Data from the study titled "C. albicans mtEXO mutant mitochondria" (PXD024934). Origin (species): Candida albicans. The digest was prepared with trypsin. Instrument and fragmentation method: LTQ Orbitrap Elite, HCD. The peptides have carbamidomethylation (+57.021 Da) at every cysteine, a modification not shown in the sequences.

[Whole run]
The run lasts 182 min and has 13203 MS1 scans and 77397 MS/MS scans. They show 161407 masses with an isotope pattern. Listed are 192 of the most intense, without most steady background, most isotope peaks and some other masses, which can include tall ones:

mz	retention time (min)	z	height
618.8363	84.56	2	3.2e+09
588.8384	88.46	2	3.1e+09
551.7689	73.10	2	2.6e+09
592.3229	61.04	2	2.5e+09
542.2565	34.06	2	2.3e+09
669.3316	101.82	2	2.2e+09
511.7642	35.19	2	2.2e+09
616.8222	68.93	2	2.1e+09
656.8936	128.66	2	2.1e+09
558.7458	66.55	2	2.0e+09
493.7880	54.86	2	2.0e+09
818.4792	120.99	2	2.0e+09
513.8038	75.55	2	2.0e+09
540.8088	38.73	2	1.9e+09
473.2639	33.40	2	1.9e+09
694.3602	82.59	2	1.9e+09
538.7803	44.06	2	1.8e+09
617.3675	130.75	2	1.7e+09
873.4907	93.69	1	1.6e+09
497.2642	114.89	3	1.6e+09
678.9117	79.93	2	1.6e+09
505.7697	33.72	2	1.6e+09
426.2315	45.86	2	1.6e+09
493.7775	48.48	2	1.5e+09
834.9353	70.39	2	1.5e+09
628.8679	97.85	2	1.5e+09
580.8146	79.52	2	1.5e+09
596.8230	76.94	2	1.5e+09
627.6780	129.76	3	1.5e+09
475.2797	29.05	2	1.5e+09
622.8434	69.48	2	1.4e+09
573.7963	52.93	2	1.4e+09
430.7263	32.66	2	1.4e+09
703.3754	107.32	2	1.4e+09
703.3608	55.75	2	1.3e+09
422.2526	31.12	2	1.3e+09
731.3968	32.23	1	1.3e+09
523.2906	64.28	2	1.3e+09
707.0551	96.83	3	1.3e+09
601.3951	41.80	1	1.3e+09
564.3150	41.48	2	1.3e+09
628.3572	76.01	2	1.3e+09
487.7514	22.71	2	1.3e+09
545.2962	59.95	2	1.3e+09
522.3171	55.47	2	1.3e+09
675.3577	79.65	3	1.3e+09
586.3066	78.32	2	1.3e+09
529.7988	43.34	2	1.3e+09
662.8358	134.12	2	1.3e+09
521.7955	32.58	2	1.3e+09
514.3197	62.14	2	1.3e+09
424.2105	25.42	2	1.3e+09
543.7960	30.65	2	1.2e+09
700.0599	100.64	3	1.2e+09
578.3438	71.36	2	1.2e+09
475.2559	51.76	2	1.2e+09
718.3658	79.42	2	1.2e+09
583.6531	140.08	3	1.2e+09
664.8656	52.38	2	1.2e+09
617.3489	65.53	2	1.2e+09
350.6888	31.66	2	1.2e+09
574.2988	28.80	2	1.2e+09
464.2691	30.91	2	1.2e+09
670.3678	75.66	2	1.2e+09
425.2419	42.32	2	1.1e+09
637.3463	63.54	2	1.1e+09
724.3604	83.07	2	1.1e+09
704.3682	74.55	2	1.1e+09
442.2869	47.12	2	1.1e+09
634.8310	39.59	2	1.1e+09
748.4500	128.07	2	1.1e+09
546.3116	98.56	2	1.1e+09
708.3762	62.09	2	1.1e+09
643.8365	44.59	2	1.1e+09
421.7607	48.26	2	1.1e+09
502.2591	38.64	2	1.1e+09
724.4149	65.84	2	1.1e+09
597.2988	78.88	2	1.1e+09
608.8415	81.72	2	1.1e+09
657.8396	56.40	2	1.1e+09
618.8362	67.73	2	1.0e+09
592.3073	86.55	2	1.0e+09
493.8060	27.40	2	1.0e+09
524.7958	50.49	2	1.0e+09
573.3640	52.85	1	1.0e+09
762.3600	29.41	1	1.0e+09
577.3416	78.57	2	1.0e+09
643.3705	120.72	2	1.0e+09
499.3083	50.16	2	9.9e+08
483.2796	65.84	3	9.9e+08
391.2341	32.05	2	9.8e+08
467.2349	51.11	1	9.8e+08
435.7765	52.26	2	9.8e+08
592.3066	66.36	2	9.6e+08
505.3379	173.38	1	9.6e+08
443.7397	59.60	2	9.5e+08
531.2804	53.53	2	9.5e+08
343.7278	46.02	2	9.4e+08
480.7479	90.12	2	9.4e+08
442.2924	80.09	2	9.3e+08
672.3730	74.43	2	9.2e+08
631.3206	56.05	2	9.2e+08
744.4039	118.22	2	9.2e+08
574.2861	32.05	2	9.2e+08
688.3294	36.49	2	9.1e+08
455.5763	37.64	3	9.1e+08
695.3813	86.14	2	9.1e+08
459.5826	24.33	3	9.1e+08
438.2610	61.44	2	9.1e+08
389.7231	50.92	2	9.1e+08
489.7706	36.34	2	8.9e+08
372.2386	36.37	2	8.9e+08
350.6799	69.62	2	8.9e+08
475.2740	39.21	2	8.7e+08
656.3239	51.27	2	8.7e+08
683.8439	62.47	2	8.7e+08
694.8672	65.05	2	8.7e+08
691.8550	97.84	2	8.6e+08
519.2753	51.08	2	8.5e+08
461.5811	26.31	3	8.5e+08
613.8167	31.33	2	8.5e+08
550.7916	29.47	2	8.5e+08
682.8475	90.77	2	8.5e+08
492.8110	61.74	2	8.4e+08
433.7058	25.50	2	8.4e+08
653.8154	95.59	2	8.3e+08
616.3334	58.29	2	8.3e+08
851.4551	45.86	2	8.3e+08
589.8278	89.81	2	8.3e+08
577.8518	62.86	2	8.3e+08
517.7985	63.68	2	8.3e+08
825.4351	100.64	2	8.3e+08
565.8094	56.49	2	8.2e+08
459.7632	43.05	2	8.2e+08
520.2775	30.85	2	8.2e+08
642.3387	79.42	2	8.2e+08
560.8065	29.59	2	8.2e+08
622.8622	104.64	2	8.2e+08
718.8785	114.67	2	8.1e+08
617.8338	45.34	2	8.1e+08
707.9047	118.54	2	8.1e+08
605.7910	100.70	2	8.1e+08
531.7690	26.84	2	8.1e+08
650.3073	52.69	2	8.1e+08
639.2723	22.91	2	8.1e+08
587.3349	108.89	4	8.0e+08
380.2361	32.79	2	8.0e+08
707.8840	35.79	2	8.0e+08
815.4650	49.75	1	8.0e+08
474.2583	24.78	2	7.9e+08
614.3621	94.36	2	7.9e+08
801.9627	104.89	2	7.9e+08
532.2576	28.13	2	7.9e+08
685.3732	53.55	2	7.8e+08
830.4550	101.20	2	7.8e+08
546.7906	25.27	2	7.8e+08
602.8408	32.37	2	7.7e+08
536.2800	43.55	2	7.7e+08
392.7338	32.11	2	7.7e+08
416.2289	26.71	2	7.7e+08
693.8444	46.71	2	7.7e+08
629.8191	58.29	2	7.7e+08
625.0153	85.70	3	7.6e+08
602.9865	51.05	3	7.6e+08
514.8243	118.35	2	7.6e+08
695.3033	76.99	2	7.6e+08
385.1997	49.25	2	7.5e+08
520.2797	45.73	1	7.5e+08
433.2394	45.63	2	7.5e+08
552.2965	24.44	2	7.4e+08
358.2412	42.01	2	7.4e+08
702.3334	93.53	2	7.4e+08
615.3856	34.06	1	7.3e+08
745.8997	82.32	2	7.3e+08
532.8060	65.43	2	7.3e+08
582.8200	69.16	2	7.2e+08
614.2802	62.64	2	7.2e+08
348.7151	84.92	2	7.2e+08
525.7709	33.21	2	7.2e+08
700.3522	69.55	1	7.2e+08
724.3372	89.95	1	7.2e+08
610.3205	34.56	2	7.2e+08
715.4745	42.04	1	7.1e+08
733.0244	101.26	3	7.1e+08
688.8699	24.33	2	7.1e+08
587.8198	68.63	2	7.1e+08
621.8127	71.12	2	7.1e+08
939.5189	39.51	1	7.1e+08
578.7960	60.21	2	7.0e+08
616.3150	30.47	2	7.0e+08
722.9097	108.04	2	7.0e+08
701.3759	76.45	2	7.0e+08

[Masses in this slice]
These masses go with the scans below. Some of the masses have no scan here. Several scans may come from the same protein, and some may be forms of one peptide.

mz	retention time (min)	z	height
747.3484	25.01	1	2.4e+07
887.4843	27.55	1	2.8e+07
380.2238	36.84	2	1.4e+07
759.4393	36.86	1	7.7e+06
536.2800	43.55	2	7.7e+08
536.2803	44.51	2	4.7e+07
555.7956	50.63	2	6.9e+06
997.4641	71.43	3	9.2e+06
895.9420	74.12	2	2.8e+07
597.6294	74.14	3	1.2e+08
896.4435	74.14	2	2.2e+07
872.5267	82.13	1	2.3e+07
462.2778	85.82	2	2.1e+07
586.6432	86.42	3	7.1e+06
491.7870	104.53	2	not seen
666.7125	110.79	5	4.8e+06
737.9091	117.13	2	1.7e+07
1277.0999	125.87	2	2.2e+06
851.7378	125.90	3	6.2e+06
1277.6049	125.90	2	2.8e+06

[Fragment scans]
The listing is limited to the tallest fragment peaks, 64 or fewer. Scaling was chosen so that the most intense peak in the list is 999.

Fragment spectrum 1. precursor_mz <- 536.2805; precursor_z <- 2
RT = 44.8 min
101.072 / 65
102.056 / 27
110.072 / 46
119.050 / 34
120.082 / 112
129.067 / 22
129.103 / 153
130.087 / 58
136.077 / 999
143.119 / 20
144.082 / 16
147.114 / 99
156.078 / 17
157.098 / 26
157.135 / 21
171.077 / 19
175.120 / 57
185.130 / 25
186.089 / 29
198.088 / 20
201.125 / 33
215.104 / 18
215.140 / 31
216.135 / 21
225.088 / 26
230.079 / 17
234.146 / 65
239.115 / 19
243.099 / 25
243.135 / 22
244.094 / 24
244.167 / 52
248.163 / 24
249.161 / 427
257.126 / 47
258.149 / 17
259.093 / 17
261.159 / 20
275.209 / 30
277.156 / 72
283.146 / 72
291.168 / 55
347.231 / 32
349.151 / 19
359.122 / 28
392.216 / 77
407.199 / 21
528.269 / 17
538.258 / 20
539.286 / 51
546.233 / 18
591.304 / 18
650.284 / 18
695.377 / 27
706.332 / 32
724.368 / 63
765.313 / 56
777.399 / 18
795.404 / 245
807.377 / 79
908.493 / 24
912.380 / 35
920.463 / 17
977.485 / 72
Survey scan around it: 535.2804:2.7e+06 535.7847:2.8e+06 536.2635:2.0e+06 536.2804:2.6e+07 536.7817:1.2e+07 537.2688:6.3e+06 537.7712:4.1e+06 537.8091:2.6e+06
Annotated peaks: y1 +K 147.114; y2 +T 248.163; y7 724.368; y8 +A 795.404; y9 +L 908.493; b2 +YL 277.156; y1-H2O 129.103; y1-NH3 130.087; y8-H2O 777.399; b8-NH3 807.377; a2 249.161; internal AG-CO 101.072; internal AG 129.067; internal LA-CO 157.135; internal LA 185.130; internal AN 186.089; internal ANY 349.151; imm. Y 136.077
Top hit: YLANYAAGTK
ID confidence: favoured
Source protein: Metallo-beta-lactamase domain-containing protein (CAALFM_C503730WA, A0A1D8PNS2), if the peptide is right

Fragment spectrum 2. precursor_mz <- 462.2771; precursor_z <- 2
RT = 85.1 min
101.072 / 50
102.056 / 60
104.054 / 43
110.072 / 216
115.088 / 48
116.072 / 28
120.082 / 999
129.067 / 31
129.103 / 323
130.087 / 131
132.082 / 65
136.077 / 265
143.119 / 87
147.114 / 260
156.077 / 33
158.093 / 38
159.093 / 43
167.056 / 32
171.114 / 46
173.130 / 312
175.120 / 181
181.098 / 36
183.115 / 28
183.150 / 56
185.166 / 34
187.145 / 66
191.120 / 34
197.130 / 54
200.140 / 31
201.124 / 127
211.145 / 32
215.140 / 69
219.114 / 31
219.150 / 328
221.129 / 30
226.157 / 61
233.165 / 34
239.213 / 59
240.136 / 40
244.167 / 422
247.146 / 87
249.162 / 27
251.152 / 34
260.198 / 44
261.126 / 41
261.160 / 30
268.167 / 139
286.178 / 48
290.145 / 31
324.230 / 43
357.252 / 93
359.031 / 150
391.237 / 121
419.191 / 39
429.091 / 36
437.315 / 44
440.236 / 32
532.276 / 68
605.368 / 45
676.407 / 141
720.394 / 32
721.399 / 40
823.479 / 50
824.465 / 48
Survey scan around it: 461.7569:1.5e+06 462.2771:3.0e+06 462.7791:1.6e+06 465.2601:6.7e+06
Annotated peaks: none
Top hit: unknown

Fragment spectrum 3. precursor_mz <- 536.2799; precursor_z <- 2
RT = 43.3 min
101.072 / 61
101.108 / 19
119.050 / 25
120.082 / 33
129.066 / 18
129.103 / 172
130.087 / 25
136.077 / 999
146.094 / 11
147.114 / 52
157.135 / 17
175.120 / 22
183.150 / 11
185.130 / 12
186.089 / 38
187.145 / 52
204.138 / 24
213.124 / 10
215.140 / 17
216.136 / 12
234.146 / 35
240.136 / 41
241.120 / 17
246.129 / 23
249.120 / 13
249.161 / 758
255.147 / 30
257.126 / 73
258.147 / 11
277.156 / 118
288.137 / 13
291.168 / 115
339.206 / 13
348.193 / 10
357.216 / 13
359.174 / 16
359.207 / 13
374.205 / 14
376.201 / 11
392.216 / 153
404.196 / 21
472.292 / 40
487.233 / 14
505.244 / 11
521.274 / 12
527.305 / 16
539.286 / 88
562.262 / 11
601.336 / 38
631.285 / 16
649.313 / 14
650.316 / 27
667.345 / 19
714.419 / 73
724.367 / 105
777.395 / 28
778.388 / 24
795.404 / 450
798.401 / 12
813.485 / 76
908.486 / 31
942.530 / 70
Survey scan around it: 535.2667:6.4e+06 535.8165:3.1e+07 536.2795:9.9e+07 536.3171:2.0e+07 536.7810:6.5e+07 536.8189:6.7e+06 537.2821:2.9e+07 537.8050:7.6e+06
Annotated peaks: y1 +K 147.114; y7 724.367; y8 +A 795.404; y9 +L 908.486; b2 +YL 277.156; b3 +A 348.193; y1-H2O 129.103; y1-NH3 130.087; y8-H2O 777.395; a2 249.161; internal AG-CO 101.072; internal AG 129.066; internal LA-CO 157.135; internal LA 185.130; internal AN 186.089; imm. K 101.108; imm. Y 136.077
Top hit: YLANYAAGTK
ID confidence: uncertain
Source protein: Metallo-beta-lactamase domain-containing protein (CAALFM_C503730WA, A0A1D8PNS2), if the peptide is right
Probably co-isolated: KEVLELSPR [z=2] - y1 175.120; b2 258.147; b3 357.216; y3 359.207; y4 472.292; y5 601.336; y6 714.419; y7 813.485; y8 942.530

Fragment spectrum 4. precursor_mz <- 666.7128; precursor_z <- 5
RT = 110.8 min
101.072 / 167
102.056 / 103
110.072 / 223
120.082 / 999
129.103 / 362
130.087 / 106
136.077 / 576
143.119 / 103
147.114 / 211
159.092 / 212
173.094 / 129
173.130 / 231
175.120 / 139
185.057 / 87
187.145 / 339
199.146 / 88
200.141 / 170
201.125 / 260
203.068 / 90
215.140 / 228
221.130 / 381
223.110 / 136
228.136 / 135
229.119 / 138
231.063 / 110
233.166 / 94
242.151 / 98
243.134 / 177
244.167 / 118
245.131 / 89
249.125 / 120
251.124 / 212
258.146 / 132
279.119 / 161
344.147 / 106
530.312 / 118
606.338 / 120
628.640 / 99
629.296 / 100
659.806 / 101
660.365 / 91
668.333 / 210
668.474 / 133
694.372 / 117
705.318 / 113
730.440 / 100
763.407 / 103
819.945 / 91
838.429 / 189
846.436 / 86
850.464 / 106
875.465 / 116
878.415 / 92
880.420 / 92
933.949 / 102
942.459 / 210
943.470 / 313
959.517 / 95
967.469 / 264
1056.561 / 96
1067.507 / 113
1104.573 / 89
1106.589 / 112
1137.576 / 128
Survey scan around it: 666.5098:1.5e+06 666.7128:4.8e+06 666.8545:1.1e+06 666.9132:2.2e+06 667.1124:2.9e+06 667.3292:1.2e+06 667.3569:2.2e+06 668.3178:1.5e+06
Annotated peaks: y1 +K 147.114; y5 705.318; y10++ 659.806; y15++ 942.459; y15+++ 628.640; y17++ +SY 1067.507; b2 +DD 231.063; b3 +I 344.147; y1-H2O 129.103; y1-NH3 130.087; y15-NH3++ 933.949; a2 203.068; imm. Q 101.072; imm. H 110.072; imm. F 120.082; imm. Y 136.077
Top hit: DDIQFNDVTFSYPTRPNHTIFDHCNFK with an M+1 precursor
ID confidence: probable
Source protein: Mdl2p (MDL2, A0A1D8PQ34)

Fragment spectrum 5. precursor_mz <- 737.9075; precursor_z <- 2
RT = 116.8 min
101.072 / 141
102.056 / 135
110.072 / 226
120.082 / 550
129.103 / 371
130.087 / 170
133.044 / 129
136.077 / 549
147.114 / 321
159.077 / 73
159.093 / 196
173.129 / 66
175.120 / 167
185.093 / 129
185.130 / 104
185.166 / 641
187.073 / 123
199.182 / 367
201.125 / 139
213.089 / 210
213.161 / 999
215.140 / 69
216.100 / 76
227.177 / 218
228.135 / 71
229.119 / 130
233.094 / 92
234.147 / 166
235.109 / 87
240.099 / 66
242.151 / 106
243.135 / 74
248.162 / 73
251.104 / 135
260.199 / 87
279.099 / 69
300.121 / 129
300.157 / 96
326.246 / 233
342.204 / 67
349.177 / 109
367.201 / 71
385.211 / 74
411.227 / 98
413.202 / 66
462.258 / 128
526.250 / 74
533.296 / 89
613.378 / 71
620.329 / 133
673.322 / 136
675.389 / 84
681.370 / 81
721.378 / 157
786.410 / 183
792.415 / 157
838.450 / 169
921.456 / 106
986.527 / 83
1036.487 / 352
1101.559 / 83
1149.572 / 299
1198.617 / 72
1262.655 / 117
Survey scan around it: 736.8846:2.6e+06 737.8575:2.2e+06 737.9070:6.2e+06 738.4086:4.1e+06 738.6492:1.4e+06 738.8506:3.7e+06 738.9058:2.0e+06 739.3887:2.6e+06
Annotated peaks: y1 +K 147.114; y2 +S 234.147; y3 +D 349.177; y4 +L 462.258; y5 +A 533.296; y6 +S 620.329; y7 +T 721.378; y8 +A 792.415; y9 +E 921.456; y10 +D 1036.487; y11 +L 1149.572; y12 +I 1262.655; b2 +VL 213.161; b3 +I 326.246; y1-H2O 129.103; y1-NH3 130.087; a2 185.166; internal ALD 300.157; internal ILD 342.204; imm. E 102.056
Top hit: VLILDEATSALDSK
ID confidence: secure
Source protein: Mdl2p (MDL2, A0A1D8PQ34)
Probably co-isolated: YDPDSIIFDYTK [z=2] - y2 248.162; b2 279.099; y3 411.227; y4 526.250; y5 673.322; y6 786.410; y8 986.527; y9 1101.559

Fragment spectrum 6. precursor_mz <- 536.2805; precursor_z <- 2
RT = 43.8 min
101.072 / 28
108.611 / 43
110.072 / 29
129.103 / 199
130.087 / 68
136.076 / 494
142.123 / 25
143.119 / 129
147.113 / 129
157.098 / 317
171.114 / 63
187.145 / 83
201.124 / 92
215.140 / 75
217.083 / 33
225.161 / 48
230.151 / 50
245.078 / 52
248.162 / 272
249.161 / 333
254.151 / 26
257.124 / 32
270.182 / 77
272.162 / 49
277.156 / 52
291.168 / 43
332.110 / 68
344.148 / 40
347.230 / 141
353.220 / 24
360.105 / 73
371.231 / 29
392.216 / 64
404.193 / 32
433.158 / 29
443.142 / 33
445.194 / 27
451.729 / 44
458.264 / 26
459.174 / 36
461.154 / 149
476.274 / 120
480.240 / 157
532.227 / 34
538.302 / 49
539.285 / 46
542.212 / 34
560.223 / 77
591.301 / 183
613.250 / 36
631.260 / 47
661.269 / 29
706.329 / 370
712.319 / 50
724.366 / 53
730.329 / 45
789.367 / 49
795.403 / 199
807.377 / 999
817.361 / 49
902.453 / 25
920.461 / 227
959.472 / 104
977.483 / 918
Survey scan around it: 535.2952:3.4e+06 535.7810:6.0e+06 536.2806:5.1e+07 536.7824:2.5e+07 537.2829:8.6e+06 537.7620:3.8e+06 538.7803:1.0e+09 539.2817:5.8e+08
Annotated peaks: y1 +K 147.113; y2 +T 248.162; y7 724.366; y8 +A 795.403; b2 +YL 277.156; y1-H2O 129.103; y1-NH3 130.087; y2-H2O 230.151; b8-NH3 807.377; a2 249.161; imm. Y 136.076
Top hit: YLANYAAGTK
ID confidence: uncertain
Source protein: Metallo-beta-lactamase domain-containing protein (CAALFM_C503730WA, A0A1D8PNS2), if the peptide is right

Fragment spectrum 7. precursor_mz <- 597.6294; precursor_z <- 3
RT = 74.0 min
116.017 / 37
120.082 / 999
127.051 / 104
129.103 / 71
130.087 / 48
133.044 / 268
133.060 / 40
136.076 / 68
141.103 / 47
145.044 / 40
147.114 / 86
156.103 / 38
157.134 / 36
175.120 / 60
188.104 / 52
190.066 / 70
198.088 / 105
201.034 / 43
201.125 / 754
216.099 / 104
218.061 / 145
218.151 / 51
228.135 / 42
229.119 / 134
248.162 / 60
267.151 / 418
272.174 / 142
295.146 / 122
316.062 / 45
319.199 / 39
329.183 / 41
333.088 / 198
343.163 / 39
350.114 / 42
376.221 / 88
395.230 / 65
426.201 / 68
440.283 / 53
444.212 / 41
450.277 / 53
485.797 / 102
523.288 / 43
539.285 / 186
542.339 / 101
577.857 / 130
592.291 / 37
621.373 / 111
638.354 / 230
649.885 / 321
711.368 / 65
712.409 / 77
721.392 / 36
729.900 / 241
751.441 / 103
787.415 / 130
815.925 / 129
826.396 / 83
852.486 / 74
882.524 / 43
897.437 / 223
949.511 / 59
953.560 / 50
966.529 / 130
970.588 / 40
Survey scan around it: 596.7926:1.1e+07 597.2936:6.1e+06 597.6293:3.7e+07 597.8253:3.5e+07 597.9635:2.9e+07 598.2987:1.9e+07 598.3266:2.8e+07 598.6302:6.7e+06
Annotated peaks: y1 +R 175.120; y2 +P 272.174; y8++ 450.277; y9 +A 970.588; y9++ 485.797; y10++ +L 542.339; y11++ +A 577.857; y12++ +S 621.373; y13++ +G 649.885; y14++ +C 729.900; y15++ +D 787.415; y16++ +G 815.925; b2 +CG 218.061; b3 +D 333.088; y6-NH3 712.409; y8-NH3 882.524; y9-NH3 953.560; y14-NH3++ 721.392; a1 133.044; a2 190.066; internal GSA-H2O 198.088; internal GSA 216.099; internal GSAL 329.183
Top hit: CGDCGSALAGISTLRPR
ID confidence: secure
Source protein: Large ribosomal subunit protein eL34 (RPL34B, A0A1D8PDZ1)
Probably co-isolated: FFADSTGAFTK [z=2] - y1 147.114; y2 248.162; b2 295.146; y3 395.230; y5 523.288; y7 711.368; y8 826.396; y9 897.437

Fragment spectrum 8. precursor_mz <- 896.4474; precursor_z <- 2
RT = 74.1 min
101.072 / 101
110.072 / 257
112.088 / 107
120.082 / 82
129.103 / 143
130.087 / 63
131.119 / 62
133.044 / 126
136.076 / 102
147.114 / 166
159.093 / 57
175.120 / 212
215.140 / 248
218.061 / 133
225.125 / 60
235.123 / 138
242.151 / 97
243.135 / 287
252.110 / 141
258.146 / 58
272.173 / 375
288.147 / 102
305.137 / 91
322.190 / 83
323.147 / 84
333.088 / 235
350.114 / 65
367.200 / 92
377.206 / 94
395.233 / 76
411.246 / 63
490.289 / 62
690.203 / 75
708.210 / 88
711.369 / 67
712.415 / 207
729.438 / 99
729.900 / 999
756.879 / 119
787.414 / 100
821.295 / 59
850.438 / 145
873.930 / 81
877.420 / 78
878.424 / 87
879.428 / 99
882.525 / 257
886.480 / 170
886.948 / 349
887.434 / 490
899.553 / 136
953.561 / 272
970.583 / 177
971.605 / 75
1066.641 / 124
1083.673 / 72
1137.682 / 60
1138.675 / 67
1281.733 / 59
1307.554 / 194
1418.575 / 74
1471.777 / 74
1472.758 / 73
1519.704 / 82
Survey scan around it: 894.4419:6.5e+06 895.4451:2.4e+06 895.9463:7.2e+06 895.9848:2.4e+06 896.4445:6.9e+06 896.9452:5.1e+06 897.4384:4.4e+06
Annotated peaks: y1 +R 175.120; y2 +P 272.173; y6 729.438; y8 +GI 899.553; y9 +A 970.583; y10 +L 1083.673; y14++ 729.900; y15++ +D 787.414; b2 +CG 218.061; b3 +D 333.088; b7 708.210; b8 +L 821.295; b15 1519.704; y3-NH3 411.246; y6-NH3 712.415; y8-NH3 882.525; y9-NH3 953.561; y10-NH3 1066.641; y11-NH3 1137.682; y13-NH3 1281.733; b7-H2O 690.203; a1 133.044; p-NH3++ 887.434; internal TL 215.140; internal LAG 242.151; internal GIS 258.146; imm. R-NH3 112.088
Top hit: CGDCGSALAGISTLRPR with an M+1 precursor
ID confidence: probable
Source protein: Large ribosomal subunit protein eL34 (RPL34B, A0A1D8PDZ1)

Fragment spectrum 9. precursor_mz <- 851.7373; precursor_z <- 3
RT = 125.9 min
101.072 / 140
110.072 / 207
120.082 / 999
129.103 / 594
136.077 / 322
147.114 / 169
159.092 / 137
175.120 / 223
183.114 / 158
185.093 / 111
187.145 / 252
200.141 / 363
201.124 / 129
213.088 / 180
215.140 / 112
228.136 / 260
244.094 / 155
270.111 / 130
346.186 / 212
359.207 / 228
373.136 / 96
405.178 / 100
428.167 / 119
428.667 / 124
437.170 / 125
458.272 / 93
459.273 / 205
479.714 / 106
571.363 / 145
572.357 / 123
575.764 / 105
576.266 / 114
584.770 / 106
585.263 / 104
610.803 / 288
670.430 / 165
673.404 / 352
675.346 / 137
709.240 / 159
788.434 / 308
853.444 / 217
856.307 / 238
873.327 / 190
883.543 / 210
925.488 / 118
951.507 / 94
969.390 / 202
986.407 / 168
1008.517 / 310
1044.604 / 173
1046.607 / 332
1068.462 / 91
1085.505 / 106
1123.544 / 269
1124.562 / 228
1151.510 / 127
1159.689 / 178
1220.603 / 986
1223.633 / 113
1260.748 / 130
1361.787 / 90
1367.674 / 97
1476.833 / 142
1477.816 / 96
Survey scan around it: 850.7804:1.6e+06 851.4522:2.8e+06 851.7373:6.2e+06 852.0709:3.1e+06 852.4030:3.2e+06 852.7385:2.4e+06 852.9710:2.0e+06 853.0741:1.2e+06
Annotated peaks: y1 +R 175.120; y3 +GN 346.186; y4 +I 459.273; y5 +I 572.357; y6 +T 673.404; y7 +D 788.434; y8 +Y 951.507; y9 +G 1008.517; y10 +D 1123.544; y11 +P 1220.603; y11++ 610.803; y12 +F 1367.674; b7 873.327; b7++ 437.170; b8 +I 986.407; b9 +V 1085.505; b6-NH3 709.240; b7-NH3 856.307; b7-H2O++ 428.167; b7-NH3++ 428.667; b8-NH3 969.390; b9-NH3 1068.462; b10-H2O++ 584.770; b10-NH3++ 585.263; a1 101.072; internal VT-H2O 183.114; internal PD-CO 185.093; internal TI-CO 187.145; internal VT 201.124; internal PD 213.088; internal TI 215.140; internal PDG 270.111; imm. H 110.072; imm. F 120.082; imm. Y 136.077
Top hit: QANCHDFIVTFPDGYDTIIGNR
ID confidence: secure
Source protein: Mdl2p (MDL2, A0A1D8PQ34)

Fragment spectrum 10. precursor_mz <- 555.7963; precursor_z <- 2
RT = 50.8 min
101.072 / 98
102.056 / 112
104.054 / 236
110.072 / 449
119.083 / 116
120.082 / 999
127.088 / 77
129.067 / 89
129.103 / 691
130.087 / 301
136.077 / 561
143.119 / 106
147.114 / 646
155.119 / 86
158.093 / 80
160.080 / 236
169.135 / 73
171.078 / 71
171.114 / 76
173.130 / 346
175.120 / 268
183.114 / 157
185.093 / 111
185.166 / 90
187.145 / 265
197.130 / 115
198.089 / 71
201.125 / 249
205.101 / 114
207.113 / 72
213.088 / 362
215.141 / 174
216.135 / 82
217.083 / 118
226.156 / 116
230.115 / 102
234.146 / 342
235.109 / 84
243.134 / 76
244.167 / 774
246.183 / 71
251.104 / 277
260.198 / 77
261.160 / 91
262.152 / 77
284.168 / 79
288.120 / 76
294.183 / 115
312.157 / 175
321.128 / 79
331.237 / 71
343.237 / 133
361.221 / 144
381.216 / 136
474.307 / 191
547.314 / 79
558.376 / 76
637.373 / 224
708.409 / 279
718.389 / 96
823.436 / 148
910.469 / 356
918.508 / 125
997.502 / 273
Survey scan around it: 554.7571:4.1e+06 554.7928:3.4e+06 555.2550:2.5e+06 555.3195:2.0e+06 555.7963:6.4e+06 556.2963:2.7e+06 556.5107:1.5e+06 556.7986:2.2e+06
Annotated peaks: y1 +R 175.120; y2 +S 262.152; y3 +V 361.221; y4 +I 474.307; y5 +Y 637.373; y6 +A 708.409; y7 +D 823.436; y8 +S 910.469; y9 +S 997.502; b2 +LS 201.125; y1-NH3 158.093; b2-H2O 183.114; a2 173.130; imm. Y 136.077
Top hit: LSSDAYIVSR
ID confidence: secure
Source protein: Mdl2p (MDL2, A0A1D8PQ34)

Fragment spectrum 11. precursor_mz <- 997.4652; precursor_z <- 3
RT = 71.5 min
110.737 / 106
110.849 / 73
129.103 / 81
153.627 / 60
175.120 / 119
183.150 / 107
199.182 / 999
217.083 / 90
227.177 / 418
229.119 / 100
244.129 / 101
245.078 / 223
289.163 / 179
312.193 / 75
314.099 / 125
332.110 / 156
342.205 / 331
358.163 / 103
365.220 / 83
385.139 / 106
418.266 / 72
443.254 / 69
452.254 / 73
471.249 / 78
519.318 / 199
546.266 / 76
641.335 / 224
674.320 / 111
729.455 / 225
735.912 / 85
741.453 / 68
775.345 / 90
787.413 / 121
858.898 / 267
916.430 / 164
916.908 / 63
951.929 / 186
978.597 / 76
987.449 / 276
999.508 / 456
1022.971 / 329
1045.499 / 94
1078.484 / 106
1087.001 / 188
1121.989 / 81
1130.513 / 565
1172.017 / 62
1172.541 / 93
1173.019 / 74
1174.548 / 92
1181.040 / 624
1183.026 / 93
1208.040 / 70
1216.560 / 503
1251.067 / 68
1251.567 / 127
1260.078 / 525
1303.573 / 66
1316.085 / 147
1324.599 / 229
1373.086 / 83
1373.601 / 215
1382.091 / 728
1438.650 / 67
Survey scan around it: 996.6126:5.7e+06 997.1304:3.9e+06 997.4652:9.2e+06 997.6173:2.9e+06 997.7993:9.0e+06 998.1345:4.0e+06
Annotated peaks: y1 +R 175.120; y2 +N 289.163; y4 +QE 546.266; y5 +Q 674.320; y6 +L 787.413; y8 +EE 1045.499; y9 +E 1174.548; y10 +E 1303.573; y13++ +RQE 858.898; y15++ +AD 951.929; y16++ +A 987.449; y17++ +A 1022.971; y18++ +Q 1087.001; y19++ +S 1130.513; y20++ +T 1181.040; y21++ +A 1216.560; y22++ +S 1260.078; y23++ +E 1324.599; y25++ +LD 1438.650; b2 +LL 227.177; b3 +D 342.205; b4 +E 471.249; y18-NH3++ 1078.484; y19-NH3++ 1121.989; y21-NH3++ 1208.040; y22-H2O++ 1251.067; y22-NH3++ 1251.567; y23-NH3++ 1316.085; y24-NH3++ 1373.601; a2 199.182; a4 443.254; internal ES 217.083; internal LD 229.119; internal DE 245.078; internal DES-H2O 314.099; internal DES 332.110; internal LDE 358.163
Top hit: LLDESATSQAAADRQEEEEELQQENR with an M+1 precursor
ID confidence: secure
Source protein: Mdl2p (MDL2, A0A1D8PQ34)

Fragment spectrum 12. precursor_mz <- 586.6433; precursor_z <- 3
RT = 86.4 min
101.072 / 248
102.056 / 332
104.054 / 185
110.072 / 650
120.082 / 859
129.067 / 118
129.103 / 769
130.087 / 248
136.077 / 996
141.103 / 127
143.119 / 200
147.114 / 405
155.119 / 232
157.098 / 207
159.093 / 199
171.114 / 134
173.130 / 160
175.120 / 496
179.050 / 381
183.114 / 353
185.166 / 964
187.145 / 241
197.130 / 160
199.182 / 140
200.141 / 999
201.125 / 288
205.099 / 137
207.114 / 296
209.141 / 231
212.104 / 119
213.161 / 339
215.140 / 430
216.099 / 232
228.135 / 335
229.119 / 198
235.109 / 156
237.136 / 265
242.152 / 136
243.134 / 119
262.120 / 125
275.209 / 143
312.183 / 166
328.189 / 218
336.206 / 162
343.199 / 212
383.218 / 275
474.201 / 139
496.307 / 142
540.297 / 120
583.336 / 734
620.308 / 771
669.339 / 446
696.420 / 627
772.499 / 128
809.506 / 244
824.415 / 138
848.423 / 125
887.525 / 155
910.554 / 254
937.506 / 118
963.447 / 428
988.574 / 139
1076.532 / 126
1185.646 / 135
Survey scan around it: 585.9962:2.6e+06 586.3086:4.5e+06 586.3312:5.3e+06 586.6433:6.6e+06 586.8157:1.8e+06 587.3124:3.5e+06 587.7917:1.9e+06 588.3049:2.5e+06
Annotated peaks: y1 +R 175.120; y2 +H 312.183; y3 +A 383.218; y4 +I 496.307; y5 +S 583.336; y6 +I 696.420; y7 +I 809.506; y8 +T 910.554; y11 +GSM 1185.646; b2 +NL 228.135; a2 200.141; imm. E 102.056; imm. M 104.054; imm. H 110.072
Top hit: NLTNEGSMTIISIAHR with an M+1 precursor
ID confidence: secure
Source protein: Mdl2p (MDL2, A0A1D8PQ34)

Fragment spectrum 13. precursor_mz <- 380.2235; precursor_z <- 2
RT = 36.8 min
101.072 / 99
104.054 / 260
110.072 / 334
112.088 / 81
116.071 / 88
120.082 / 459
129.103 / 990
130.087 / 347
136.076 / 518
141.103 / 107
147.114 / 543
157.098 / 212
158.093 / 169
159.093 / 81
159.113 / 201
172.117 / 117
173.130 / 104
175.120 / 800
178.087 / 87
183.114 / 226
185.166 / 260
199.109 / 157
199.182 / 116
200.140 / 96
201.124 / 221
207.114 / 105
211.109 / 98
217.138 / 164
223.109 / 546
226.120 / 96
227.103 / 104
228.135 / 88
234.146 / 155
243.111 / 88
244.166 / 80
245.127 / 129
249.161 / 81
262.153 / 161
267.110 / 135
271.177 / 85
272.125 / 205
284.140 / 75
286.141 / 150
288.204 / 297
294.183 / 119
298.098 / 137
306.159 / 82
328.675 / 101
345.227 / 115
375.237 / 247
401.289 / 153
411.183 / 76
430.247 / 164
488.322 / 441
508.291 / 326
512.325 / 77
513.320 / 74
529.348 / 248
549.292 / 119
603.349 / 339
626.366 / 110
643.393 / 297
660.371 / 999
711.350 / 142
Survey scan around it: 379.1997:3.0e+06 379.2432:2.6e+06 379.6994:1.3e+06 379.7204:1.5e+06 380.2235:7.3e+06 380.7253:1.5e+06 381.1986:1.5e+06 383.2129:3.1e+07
Annotated peaks: y1 +R 175.120; y2 +S 262.153; y3 +I 375.237; y4 +L 488.322; y5 +D 603.349; y6 +G 660.371; b2 +VG 157.098; b3 +D 272.125; y1-NH3 158.093; y2-NH3 245.127; a2 129.103; internal GDL 286.141; imm. R-NH3 112.088
Top hit: VGDLISR
ID confidence: secure
Source protein: Mdl2p (MDL2, A0A1D8PQ34)

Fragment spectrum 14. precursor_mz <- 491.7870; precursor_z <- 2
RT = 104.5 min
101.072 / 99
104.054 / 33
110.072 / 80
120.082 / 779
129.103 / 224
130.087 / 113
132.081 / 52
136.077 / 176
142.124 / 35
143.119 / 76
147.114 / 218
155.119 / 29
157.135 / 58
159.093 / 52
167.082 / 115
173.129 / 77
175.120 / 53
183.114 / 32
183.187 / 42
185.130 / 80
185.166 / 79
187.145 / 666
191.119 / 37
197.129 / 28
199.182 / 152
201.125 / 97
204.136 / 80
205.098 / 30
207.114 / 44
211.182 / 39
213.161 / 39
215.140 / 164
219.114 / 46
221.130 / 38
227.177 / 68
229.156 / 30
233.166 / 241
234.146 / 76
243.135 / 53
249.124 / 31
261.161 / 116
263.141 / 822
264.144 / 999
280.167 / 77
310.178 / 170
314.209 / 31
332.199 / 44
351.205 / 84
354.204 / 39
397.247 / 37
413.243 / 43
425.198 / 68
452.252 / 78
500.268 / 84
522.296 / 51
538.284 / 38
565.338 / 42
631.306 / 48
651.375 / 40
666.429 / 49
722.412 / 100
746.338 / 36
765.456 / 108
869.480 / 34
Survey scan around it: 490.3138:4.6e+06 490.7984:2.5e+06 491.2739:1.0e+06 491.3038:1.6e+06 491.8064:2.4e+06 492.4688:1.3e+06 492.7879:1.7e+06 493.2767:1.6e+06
Annotated peaks: y1 +K 147.114; y2 +Y 310.178; y4 +ID 538.284; y5 +L 651.375; y6 +A 722.412; y7 +F 869.480; b2 +LF 261.161; b3 +A 332.199; y1-H2O 129.103; y1-NH3 130.087; a2 233.166; internal ALID 413.243; imm. F 120.082; imm. Y 136.077
Top hit: LFALIDYK
ID confidence: secure
Source protein: Mdl2p (MDL2, A0A1D8PQ34)

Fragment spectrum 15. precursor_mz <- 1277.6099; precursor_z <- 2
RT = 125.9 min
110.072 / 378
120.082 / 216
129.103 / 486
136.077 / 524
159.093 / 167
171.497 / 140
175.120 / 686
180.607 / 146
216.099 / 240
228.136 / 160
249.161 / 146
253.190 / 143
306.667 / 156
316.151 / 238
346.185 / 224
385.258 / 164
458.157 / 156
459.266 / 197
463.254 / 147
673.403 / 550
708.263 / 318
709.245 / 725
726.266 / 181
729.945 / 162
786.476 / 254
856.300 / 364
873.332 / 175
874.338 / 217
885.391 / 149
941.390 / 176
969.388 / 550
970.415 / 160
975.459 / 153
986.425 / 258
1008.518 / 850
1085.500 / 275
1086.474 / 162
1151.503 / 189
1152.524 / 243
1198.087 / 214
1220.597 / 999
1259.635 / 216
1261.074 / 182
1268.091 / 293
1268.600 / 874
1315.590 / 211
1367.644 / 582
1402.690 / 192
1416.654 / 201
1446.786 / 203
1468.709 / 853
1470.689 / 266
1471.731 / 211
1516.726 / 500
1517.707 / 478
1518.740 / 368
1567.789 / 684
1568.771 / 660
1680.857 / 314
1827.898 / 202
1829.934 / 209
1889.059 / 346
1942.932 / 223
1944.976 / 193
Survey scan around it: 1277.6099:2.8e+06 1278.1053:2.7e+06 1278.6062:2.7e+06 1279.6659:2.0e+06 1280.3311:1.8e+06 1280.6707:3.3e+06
Annotated peaks: y1 +R 175.120; y3 +GN 346.185; y4 +I 459.266; y6 +TI 673.403; y9 +GYD 1008.518; y11 +PD 1220.597; y12 +F 1367.644; y13 +T 1468.709; y14 +V 1567.789; y15 +I 1680.857; y16 +F 1827.898; y17 +D 1942.932; b6 726.266; b7 +F 873.332; b8 +I 986.425; b9 +V 1085.500; b6-H2O 708.263; b6-NH3 709.245; b7-NH3 856.300; b8-NH3 969.388; b11-H2O 1315.590; p-H2O++ 1268.091; p-NH3++ 1268.600; imm. H 110.072; imm. F 120.082; imm. Y 136.077; b7 13C 874.338
Top hit: QANCHDFIVTFPDGYDTIIGNR with an M+1 precursor
ID confidence: secure
Source protein: Mdl2p (MDL2, A0A1D8PQ34)

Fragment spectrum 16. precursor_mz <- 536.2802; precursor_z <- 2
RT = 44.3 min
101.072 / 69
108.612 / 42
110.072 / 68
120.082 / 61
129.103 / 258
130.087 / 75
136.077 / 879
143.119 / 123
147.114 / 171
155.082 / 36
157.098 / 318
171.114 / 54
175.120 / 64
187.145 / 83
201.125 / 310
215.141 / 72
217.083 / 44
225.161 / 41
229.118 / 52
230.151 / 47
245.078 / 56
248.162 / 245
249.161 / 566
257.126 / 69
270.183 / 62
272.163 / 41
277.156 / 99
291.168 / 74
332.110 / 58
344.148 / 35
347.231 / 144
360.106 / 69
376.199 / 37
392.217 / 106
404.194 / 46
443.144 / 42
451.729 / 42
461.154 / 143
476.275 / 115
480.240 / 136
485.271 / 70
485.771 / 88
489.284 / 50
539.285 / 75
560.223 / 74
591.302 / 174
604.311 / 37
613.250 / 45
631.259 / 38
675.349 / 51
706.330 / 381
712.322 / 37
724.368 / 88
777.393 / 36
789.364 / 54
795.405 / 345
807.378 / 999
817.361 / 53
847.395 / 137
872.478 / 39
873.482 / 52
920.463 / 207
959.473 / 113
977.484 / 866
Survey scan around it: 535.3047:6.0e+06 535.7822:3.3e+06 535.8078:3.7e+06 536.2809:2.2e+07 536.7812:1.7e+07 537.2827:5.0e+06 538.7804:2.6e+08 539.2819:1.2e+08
Annotated peaks: y1 +K 147.114; y2 +T 248.162; y7 724.368; y8 +A 795.405; b2 +YL 277.156; y1-H2O 129.103; y1-NH3 130.087; y2-H2O 230.151; y8-H2O 777.393; b8-NH3 807.378; a2 249.161; imm. Y 136.077
Top hit: YLANYAAGTK
ID confidence: uncertain
Source protein: Metallo-beta-lactamase domain-containing protein (CAALFM_C503730WA, A0A1D8PNS2), if the peptide is right

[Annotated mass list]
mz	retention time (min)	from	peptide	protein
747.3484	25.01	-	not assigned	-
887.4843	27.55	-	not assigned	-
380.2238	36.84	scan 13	VGDLISR	MDL2
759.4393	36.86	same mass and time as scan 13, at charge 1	VGDLISR	MDL2
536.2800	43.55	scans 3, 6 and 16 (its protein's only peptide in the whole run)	YLANYAAGTK (uncertain)	Metallo-beta-lactamase domain-containing protein (A0A1D8PNS2), if the peptide is right (rests on one peptide)
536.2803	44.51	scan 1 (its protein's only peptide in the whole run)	YLANYAAGTK (uncertain)	Metallo-beta-lactamase domain-containing protein (A0A1D8PNS2), if the peptide is right (rests on one peptide)
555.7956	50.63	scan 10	LSSDAYIVSR	MDL2
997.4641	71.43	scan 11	LLDESATSQAAADRQEEEEELQQENR with an M+1 precursor	MDL2
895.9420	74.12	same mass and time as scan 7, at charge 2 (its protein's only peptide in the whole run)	CGDCGSALAGISTLRPR	RPL34B (rests on one peptide)
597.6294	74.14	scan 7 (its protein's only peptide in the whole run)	CGDCGSALAGISTLRPR	RPL34B (rests on one peptide)
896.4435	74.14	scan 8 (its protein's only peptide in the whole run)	CGDCGSALAGISTLRPR with an M+1 precursor	RPL34B (rests on one peptide)
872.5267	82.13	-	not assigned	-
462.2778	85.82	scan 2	not assigned	-
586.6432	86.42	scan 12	NLTNEGSMTIISIAHR with an M+1 precursor	MDL2
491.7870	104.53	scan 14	LFALIDYK	MDL2
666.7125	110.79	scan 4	DDIQFNDVTFSYPTRPNHTIFDHCNFK with an M+1 precursor	MDL2
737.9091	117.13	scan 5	VLILDEATSALDSK	MDL2
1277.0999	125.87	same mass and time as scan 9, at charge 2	QANCHDFIVTFPDGYDTIIGNR	MDL2
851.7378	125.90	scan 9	QANCHDFIVTFPDGYDTIIGNR	MDL2
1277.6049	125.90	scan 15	QANCHDFIVTFPDGYDTIIGNR with an M+1 precursor	MDL2

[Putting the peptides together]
- Scans 4, 5, 9, 10, 11, 12, 13, 14 and 15: 8 peptides of Mdl2p (MDL2, A0A1D8PQ34). These scans cover residues 233-249, 430-437, 458-484, 580-601, 625-638, 649-664 and 703-728 of its 783 residues.